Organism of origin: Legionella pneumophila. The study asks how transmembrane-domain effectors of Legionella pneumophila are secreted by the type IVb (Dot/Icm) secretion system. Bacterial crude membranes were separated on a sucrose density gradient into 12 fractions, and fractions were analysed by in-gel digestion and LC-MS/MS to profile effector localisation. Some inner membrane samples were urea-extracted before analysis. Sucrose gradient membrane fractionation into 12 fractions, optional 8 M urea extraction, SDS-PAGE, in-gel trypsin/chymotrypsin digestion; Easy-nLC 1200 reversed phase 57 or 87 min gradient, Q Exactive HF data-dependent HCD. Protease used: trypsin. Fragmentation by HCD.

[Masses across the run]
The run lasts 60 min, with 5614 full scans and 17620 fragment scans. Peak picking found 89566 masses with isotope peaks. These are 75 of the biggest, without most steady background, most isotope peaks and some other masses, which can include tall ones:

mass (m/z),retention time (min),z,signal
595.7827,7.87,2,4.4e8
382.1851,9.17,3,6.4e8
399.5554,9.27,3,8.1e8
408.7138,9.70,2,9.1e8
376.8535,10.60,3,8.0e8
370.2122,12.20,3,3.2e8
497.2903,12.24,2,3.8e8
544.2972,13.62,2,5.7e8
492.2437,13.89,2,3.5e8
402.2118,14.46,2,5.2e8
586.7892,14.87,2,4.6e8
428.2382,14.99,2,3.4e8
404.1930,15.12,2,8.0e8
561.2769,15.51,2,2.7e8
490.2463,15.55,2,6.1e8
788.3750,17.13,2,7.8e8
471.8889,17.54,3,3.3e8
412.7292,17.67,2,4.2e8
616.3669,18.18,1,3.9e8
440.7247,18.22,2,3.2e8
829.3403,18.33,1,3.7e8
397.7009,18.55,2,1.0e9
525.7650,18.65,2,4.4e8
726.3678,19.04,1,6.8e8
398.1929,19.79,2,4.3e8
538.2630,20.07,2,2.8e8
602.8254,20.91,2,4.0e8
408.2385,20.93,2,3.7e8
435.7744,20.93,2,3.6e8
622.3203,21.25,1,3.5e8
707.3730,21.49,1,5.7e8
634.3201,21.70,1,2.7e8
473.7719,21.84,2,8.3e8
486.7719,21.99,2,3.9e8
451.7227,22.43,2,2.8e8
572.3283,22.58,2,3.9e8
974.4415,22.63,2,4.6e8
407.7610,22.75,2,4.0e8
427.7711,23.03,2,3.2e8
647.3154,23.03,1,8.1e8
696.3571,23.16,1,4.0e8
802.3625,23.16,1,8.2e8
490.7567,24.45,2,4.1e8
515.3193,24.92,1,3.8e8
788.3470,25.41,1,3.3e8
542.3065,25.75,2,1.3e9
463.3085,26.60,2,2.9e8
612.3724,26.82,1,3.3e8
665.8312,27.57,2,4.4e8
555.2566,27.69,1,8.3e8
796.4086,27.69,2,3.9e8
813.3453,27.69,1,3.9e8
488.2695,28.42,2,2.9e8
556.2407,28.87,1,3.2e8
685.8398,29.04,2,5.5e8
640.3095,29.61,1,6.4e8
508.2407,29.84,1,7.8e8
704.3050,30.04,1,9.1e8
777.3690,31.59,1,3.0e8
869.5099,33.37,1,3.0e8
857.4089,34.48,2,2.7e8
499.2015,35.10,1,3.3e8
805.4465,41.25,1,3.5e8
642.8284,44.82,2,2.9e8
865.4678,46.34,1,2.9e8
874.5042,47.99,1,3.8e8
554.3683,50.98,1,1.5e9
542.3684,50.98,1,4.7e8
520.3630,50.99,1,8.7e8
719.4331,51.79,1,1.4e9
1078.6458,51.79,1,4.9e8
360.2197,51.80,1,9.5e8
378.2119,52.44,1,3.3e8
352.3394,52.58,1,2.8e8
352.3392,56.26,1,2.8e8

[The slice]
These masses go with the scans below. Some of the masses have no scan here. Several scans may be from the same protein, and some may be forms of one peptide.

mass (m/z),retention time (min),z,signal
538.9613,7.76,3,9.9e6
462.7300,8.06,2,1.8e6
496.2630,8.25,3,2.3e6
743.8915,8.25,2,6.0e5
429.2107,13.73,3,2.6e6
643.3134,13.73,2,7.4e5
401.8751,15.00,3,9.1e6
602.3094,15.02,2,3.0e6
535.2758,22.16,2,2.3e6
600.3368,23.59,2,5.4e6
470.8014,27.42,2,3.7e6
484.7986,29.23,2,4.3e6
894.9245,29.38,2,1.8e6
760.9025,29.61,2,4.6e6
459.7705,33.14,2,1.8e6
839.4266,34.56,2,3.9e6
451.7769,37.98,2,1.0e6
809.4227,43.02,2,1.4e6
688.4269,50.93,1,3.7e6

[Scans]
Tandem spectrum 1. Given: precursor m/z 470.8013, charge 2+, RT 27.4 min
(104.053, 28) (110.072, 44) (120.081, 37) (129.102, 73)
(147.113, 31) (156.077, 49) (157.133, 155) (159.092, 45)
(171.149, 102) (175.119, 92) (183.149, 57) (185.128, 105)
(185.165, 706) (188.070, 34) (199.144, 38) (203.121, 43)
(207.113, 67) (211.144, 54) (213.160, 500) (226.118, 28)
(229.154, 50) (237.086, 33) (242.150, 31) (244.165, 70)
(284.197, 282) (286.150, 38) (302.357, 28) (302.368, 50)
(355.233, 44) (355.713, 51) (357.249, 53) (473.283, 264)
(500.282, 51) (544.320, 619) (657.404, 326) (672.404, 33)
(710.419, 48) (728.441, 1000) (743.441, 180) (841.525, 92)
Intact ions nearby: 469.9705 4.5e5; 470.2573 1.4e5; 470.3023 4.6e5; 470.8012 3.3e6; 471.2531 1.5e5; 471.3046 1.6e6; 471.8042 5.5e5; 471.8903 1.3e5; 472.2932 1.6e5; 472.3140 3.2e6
Peak labels:
175.12	y1 +R
473.28	y4 +GLQ
544.32	y5 +A
657.40	y6 +I
728.44	y7 +A
841.53	y8 +L
213.16	b2 +VL
284.20	b3 +A
286.15	y2-NH3
185.17	a2
157.13	int LA-CO
185.13	int LA
242.15	int LQ
355.23	int IAGL
ID: VLAIAGLQR, probability 99%

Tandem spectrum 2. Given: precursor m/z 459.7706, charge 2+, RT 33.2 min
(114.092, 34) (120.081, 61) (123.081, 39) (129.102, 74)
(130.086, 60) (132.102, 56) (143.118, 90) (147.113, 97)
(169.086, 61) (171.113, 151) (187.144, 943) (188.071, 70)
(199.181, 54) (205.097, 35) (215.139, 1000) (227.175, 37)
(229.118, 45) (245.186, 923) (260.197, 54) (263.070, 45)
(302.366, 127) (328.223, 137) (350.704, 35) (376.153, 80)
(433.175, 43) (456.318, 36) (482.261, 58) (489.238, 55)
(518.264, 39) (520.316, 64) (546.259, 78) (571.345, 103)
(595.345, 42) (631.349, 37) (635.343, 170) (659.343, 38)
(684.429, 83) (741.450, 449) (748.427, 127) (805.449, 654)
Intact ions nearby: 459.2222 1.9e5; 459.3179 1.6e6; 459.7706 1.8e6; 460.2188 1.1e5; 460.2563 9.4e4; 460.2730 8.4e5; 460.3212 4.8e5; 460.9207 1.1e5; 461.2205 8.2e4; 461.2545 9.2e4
Peak labels:
147.11	y1 +K
260.20	y2 +I
520.32	y4 +M[Oxidation]L
635.34	y5 +D
748.43	y6 +I
805.45	y7 +G
171.11	b2 +IG
546.26	b5 +IDM[Oxidation]
659.34	b6 +L
129.10	y1-H2O
130.09	y1-NH3
456.32	y4-CH4SO
571.35	y5-CH4SO
684.43	y6-CH4SO
741.45	y7-CH4SO
482.26	b5-CH4SO
595.35	b6-CH4SO
143.12	a2
518.26	a5
631.35	a6
376.15	int IDM[Oxidation]
433.18	int GIDM[Oxidation]
489.24	int IDM[Oxidation]L
ID: IGIDM[Oxidation]LIK, probability 99%

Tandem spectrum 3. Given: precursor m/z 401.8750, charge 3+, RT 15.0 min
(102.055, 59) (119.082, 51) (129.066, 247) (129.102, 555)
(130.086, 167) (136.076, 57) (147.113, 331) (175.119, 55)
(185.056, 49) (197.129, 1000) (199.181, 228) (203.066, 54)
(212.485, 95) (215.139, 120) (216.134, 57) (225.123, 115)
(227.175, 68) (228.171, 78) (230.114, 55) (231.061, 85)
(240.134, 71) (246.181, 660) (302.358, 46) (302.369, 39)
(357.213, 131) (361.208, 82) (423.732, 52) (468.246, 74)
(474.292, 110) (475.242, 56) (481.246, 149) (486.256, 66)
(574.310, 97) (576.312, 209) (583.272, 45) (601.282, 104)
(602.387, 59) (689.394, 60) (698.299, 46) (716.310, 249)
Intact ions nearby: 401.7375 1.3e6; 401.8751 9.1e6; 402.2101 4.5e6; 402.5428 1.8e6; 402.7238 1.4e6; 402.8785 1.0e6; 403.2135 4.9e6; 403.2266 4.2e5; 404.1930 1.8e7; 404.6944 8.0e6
Peak labels:
147.11	y1 +K
246.18	y2 +V
361.21	y3 +D
474.29	y4 +I
602.39	y5 +K
423.73	y7^2+ +DE
481.25	y8^2+ +D
129.10	y1-H2O
130.09	y1-NH3
228.17	y2-H2O
357.21	y6-H2O^2+
225.12	b2-H2O
102.06	a1
215.14	a2
486.26	int DEKI
ID: EIDDEKIDVK, probability 99%

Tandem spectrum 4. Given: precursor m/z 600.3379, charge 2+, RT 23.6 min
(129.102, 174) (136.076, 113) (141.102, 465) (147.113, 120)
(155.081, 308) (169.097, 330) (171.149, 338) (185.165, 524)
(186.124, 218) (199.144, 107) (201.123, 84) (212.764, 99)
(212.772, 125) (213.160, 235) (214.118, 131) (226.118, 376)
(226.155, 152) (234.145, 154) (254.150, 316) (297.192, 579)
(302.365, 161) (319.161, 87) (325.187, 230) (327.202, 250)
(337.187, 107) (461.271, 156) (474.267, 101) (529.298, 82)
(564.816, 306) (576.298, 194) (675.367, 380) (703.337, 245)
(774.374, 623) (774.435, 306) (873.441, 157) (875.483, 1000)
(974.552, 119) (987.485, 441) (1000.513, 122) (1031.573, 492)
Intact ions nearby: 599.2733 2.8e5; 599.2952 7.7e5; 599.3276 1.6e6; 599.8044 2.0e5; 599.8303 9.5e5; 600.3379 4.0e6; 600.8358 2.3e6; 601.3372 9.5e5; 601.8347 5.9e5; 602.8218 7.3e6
Peak labels:
147.11	y1 +K
234.15	y2 +S
461.27	y4 +NL
576.30	y5 +D
675.37	y6 +V
774.44	y7 +V
875.48	y8 +T
974.55	y9 +V
1031.57	y10 +G
564.82	y11^2+ +P
169.10	b2 +AP
226.12	b3 +G
325.19	b4 +V
129.10	y1-H2O
141.10	a2
297.19	a4
155.08	int PG
171.15	int VV-CO
199.14	int VV
201.12	int VT
254.15	int PGV
ID: APGVTVVDNLSK, probability 99%

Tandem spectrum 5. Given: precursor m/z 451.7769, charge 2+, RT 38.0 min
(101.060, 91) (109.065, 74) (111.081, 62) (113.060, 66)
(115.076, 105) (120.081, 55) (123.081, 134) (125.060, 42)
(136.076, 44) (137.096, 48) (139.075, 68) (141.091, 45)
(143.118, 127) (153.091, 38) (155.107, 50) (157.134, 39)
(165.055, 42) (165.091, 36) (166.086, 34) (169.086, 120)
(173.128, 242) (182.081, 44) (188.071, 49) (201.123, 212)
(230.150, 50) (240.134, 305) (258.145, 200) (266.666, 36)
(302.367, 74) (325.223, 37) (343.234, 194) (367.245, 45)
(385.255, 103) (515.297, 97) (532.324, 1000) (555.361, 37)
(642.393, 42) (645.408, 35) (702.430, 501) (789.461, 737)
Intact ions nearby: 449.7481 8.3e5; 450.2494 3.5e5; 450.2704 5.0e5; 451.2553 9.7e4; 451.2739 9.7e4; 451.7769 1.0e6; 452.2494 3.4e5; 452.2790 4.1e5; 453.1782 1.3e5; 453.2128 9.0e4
Peak labels:
789.46	y7
143.12	a2
ID: IGIDMLIK, probability 40%

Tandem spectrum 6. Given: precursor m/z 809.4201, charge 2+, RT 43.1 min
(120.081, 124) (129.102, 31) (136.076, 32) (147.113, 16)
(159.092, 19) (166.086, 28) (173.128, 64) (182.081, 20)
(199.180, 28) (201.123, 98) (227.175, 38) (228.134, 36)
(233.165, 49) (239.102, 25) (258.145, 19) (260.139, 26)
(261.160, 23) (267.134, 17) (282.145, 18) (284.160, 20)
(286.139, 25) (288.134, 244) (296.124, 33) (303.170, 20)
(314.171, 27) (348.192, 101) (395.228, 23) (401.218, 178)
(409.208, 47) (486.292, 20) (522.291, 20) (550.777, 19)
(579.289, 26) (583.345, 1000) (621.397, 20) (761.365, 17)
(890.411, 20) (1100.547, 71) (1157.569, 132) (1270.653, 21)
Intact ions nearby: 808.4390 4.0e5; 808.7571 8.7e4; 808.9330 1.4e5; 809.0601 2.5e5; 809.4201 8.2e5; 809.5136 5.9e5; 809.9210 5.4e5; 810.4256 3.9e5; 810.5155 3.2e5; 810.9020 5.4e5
Peak labels:
147.11	y1 +K
761.37	y6
890.41	y7 +E
550.78	y9^2+ +PL
1157.57	y10 +G
579.29	y10^2+
1270.65	y11 +I
201.12	b2 +SI
348.19	b3 +F
129.10	y1-H2O
258.15	y2-H2O
173.13	a2
120.08	Imm-F
ID: SIFIGPLENELEEK, probability 99%

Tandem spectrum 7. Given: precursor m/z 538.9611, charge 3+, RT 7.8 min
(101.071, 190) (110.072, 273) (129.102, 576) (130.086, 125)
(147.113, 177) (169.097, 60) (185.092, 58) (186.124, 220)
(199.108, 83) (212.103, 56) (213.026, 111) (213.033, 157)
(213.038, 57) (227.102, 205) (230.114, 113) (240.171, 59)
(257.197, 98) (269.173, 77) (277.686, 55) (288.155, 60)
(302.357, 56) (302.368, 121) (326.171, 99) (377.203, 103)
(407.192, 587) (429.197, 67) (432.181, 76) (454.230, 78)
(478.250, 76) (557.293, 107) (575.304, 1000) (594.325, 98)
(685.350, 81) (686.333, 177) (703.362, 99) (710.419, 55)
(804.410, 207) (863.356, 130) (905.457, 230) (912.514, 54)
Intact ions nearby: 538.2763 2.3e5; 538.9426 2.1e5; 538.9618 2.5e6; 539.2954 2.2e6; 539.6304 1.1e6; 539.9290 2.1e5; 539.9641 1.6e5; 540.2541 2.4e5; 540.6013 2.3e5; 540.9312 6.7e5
Peak labels:
147.11	y1 +K
377.20	y3 +TE
478.25	y4 +T
575.30	y5 +P
288.16	y5^2+
703.36	y6 +Q
804.41	y7 +T
905.46	y8 +T
257.20	b2 +KK
129.10	b2^2+
710.42	b6
912.51	b8 +TT
130.09	y1-NH3
557.29	y5-H2O
685.35	y6-H2O
686.33	y6-NH3
240.17	b2-NH3
199.11	int PT
212.10	int QT-H2O
227.10	int PE
230.11	int QT
326.17	int PEV
429.20	int PTTE
454.23	int PEVQ
101.07	Imm-Q
ID: KKPEVQTTQPTTEK, probability 99%

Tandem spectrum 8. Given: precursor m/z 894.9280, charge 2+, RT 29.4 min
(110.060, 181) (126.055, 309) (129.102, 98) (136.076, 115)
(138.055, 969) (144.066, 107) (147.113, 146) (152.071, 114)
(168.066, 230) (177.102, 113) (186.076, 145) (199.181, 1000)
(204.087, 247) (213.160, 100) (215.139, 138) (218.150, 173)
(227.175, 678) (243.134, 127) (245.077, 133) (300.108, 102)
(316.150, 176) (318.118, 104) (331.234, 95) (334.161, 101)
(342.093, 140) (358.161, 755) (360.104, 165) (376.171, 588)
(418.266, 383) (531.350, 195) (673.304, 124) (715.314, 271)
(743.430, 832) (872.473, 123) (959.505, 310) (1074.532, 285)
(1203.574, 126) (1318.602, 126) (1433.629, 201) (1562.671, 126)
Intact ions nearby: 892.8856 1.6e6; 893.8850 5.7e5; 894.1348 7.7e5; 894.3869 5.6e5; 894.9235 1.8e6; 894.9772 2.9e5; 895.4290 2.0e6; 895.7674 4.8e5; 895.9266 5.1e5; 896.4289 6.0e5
Peak labels:
147.11	y1 +K
218.15	y2 +A
331.23	y3 +L
418.27	y4 +S
531.35	y5 +I
743.43	y7 +PD
872.47	y8 +E
959.51	y9 +S
1074.53	y10 +D
1203.57	y11 +E
1318.60	y12 +D
1433.63	y13 +D
1562.67	y14 +E
227.18	b2 +LL
715.31	b6
129.10	y1-H2O
199.18	a2
215.14	int LE-CO
243.13	int LE
245.08	int ED
316.15	int DIS
342.09	int EDD-H2O
358.16	int LED
360.10	int EDD
ID: LLEDDEDSEPDISLAK, probability 99%

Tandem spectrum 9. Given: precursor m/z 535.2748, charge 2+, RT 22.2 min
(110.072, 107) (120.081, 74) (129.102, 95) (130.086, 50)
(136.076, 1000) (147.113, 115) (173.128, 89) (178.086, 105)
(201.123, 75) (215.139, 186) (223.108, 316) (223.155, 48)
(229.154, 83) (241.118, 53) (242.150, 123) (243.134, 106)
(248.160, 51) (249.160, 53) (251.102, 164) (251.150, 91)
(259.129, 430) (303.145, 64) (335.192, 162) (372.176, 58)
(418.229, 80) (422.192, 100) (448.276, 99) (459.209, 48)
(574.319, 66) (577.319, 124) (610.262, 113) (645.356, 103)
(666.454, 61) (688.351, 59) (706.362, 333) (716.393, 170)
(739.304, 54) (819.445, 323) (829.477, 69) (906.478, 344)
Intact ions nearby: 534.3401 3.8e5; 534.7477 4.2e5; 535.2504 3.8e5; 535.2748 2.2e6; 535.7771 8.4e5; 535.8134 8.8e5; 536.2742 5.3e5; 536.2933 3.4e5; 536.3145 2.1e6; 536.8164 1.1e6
Peak labels:
147.11	y1 +K
248.16	y2 +T
335.19	y3 +S
448.28	y4 +I
577.32	y5 +E
706.36	y6 +E
819.45	y7 +I
906.48	y8 +S
251.10	b2 +YS
129.10	y1-H2O
130.09	y1-NH3
688.35	y6-H2O
223.11	a2
173.13	int SI-CO
201.12	int SI
215.14	int IE-CO
243.13	int IE
372.18	int IEE
459.21	int SIEE
136.08	Imm-Y
ID: YSIEEISTK, probability 99%

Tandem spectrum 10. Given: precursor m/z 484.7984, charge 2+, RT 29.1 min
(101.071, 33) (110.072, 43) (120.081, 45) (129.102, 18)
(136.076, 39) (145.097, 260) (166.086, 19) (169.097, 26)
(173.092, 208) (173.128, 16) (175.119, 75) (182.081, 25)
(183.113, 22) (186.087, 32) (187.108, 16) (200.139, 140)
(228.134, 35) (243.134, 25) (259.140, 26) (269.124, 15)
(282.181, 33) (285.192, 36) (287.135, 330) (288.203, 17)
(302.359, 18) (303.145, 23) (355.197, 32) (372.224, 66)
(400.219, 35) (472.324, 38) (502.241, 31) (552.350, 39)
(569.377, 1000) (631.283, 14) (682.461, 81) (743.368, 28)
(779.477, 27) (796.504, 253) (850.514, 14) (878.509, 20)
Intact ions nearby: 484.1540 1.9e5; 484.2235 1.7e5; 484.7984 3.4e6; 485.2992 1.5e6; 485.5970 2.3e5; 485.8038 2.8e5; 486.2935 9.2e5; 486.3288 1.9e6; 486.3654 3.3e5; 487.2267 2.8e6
Peak labels:
175.12	y1 +R
288.20	y2 +L
472.32	y4 +AI
569.38	y5 +P
285.19	y5^2+
682.46	y6 +I
796.50	y7 +N
173.09	b2 +TA
287.14	b3 +N
400.22	b4 +I
552.35	y5-NH3
779.48	y7-NH3
850.51	y8-NH3
269.12	b3-H2O
145.10	a2
259.14	a3
372.22	a4
169.10	int PA
186.09	int AN
200.14	int NI-CO
228.13	int NI
282.18	int IPA
ID: TANIPAILR, probability 99%

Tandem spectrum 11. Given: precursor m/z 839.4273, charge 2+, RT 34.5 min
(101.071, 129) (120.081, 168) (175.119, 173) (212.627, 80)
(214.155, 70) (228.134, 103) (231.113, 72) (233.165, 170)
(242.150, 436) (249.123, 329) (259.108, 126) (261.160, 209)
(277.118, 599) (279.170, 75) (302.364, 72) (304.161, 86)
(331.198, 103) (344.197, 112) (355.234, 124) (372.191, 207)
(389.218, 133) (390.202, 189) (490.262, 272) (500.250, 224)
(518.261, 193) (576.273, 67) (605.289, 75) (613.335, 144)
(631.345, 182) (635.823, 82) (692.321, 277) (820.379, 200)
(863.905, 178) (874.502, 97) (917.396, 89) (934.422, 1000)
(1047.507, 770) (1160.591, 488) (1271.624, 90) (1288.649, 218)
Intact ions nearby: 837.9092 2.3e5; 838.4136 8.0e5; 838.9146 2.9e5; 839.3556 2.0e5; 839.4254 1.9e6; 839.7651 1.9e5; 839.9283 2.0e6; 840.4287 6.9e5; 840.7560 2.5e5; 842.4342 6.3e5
Peak labels:
175.12	y1 +R
304.16	y2 +E
490.26	y4 +SV
605.29	y5 +D
692.32	y6 +S
820.38	y7 +Q
934.42	y8 +N
1047.51	y9 +I
1160.59	y10 +L
1288.65	y11 +Q
277.12	b2 +EF
390.20	b3 +I
518.26	b4 +Q
631.35	b5 +L
917.40	y8-NH3
1271.62	y11-NH3
635.82	y11-H2O^2+
259.11	b2-H2O
372.19	b3-H2O
500.25	b4-H2O
613.34	b5-H2O
249.12	a2
214.16	int IQ-CO
228.13	int IN
233.17	int FI-CO
242.15	int IQ
261.16	int FI
355.23	int IQL
389.22	int FIQ
101.07	Imm-Q
120.08	Imm-F
ID: EFIQLINQSDSVER, probability 99%

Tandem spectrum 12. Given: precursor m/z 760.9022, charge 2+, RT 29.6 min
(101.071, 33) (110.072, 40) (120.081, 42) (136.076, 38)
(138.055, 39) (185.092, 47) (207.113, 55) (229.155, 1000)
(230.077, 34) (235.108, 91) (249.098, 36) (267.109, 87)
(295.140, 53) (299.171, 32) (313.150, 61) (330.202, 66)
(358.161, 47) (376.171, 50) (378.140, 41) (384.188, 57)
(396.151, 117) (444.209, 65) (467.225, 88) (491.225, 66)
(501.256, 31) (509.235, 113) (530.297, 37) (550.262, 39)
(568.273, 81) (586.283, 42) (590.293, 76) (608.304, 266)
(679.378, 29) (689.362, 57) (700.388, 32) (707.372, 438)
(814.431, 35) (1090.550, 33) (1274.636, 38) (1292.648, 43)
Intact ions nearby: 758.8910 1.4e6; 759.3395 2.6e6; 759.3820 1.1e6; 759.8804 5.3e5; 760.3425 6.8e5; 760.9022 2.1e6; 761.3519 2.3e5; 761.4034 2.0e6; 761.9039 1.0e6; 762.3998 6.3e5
Peak labels:
229.16	y2 +PL
330.20	y3 +T
814.43	y8
267.11	b2 +EH
396.15	b3 +E
509.24	b4 +I
608.30	b5 +V
707.37	b6 +V
1090.55	b10
1292.65	b12 +TT
249.10	b2-H2O
378.14	b3-H2O
491.23	b4-H2O
590.29	b5-H2O
689.36	b6-H2O
501.26	b9-H2O^2+
1274.64	b12-H2O
679.38	a6
185.09	int PS
295.14	int PSQ-H2O
313.15	int PSQ
384.19	int PSQA
586.28	int PSQATT
101.07	Imm-Q
110.07	Imm-H
ID: EHEIVVPSQATTPL, probability 99%

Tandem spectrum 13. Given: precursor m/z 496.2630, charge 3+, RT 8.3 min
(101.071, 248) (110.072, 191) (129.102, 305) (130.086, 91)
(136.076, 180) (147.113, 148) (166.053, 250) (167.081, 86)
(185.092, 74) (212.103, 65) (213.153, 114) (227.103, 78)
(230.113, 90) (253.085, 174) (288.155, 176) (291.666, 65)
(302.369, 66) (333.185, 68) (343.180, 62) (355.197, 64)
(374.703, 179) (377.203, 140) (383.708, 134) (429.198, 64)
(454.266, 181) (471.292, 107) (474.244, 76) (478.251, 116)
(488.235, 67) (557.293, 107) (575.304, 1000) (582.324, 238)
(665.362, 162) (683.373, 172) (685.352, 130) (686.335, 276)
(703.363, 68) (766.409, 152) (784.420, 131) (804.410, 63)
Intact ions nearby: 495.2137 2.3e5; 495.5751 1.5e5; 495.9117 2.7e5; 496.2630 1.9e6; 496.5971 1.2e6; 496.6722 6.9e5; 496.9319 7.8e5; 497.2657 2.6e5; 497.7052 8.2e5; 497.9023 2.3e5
Compared with scan 7, the neutral mass is about 128.09 Da lighter. Shared peaks include that scan's y1, y3, y4, y5, y5^2+, y6 and y7. Shifted by that mass: scan 7's b6 to 582.32 (b5 here), b8 to 784.42 (b7 here).
Peak labels:
147.11	y1 +K
377.20	y3 +TE
478.25	y4 +T
575.30	y5 +P
288.16	y5^2+
703.36	y6 +Q
804.41	y7 +T
355.20	b3 +KPE
454.27	b4 +V
582.32	b5 +Q
291.67	b5^2+
683.37	b6 +T
784.42	b7 +T
129.10	y1-H2O
130.09	y1-NH3
557.29	y5-H2O
685.35	y6-H2O
686.34	y6-NH3
343.18	y6-H2O^2+
665.36	b6-H2O
333.19	b6-H2O^2+
766.41	b7-H2O
383.71	b7-H2O^2+
212.10	int QT-H2O
227.10	int PE
230.11	int QT
429.20	int PTTE
101.07	Imm-Q
ID: KPEVQTTQPTTEK, probability 99%

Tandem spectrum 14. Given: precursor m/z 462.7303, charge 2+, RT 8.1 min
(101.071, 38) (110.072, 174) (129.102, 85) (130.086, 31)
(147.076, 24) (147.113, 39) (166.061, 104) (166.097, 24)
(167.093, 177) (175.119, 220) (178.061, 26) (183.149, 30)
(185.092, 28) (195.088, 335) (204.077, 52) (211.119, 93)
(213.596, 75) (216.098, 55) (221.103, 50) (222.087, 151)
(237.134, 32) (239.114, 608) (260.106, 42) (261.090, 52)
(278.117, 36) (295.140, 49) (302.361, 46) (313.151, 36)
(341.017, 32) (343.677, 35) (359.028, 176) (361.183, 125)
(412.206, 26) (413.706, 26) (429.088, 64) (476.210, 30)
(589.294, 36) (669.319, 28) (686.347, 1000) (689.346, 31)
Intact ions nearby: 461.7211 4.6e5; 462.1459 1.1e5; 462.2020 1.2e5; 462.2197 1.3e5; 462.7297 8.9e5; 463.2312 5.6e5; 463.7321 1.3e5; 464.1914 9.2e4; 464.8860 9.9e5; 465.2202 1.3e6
Peak labels:
175.12	y1 +R
361.18	y3 +AD
476.21	y4 +D
589.29	y5 +L
686.35	y6 +P
343.68	y6^2+
412.21	y7^2+ +H
239.11	b2 +TH
669.32	y6-NH3
221.10	b2-H2O
211.12	a2
110.07	Imm-H
ID: THPLDADR, probability 99%

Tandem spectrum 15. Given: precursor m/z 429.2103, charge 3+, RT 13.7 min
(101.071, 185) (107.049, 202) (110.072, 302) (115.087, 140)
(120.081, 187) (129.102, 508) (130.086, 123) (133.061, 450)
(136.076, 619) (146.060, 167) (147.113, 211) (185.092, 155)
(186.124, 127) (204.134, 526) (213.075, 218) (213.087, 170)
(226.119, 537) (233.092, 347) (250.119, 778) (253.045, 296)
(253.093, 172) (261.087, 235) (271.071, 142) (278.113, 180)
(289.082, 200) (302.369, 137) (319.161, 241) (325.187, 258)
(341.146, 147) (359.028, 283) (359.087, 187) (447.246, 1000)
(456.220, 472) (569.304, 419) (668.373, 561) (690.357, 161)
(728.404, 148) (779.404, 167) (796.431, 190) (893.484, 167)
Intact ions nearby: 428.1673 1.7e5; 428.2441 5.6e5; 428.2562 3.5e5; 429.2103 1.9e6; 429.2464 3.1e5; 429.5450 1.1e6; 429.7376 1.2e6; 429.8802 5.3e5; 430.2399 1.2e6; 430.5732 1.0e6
Peak labels:
147.11	y1 +K
204.13	y2 +G
319.16	y3 +D
456.22	y4 +H
569.30	y5 +I
668.37	y6 +V
796.43	y7 +Q
893.48	y8 +P
447.25	y8^2+
278.11	b2 +NY
129.10	y1-H2O
130.09	y1-NH3
186.12	y2-H2O
779.40	y7-NH3
261.09	b2-NH3
250.12	a2
185.09	int DP-CO
213.09	int DP
226.12	int PQ
253.09	int HD
325.19	int PQV
341.15	int DPQ
690.36	int PQVIHD
101.07	Imm-Q
110.07	Imm-H
136.08	Imm-Y
ID: NYDPQVIHDGK, probability 99%

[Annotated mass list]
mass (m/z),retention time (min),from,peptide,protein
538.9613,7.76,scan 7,KKPEVQTTQPTTEK,SdeD (Q5ZSK8)
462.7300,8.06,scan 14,THPLDADR,Zn-dependent protease (A0A2S6F2B7)
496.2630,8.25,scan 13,KPEVQTTQPTTEK,SdeD (Q5ZSK8)
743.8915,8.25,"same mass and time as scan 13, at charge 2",KPEVQTTQPTTEK,SdeD (Q5ZSK8)
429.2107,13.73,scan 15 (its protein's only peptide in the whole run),NYDPQVIHDGK,Lytic transglycosylase MltA domain-containing protein (A0AAN5Q504) (rests on one peptide)
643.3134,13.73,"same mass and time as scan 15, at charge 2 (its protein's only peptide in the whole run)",NYDPQVIHDGK,Lytic transglycosylase MltA domain-containing protein (A0AAN5Q504) (rests on one peptide)
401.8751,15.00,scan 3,EIDDEKIDVK,SdeD (Q5ZSK8)
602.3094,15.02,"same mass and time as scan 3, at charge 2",EIDDEKIDVK,SdeD (Q5ZSK8)
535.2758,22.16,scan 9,YSIEEISTK,lpg1528 (or a close relative)
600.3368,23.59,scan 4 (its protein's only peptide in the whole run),APGVTVVDNLSK,asd (rests on one peptide)
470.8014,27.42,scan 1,VLAIAGLQR,lpg1528 (or a close relative)
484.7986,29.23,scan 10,TANIPAILR,Zn-dependent protease (A0A2S6F2B7)
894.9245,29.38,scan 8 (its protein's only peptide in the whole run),LLEDDEDSEPDISLAK,DUF1840 domain-containing protein (A0A378KRR7) (rests on one peptide)
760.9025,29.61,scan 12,EHEIVVPSQATTPL,SdeD (Q5ZSK8)
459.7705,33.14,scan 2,IGIDM[Oxidation]LIK,Zn-dependent protease (A0A2S6F2B7)
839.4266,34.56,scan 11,EFIQLINQSDSVER,Zn-dependent protease (A0A2S6F2B7)
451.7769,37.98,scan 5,IGIDMLIK (only a guess),"Zn-dependent protease (A0A2S6F2B7), if the peptide is right"
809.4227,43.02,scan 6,SIFIGPLENELEEK,lpg1528 (or a close relative)
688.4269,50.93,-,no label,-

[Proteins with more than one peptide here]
- Scans 1, 6 and 9: 3 peptides of Putative phosphoenolpyruvate synthase regulatory protein (lpg1528, Q5ZVB2). These scans cover residues 91-104 and 252-269 of its 271 residues. Each could also come from a close relative.
- Scans 2, 10, 11 and 14: 4 peptides of Zn-dependent protease (C3928_06040, A0A2S6F2B7). These scans cover residues 58-71, 208-215 and 239-255 of its 482 residues. Scan 5 may belong here too.
- Scans 3, 7, 12 and 13: 4 peptides of SdeD (lpg2509, Q5ZSK8). These scans cover residues 328-337, 347-360 and 380-393 of its 397 residues.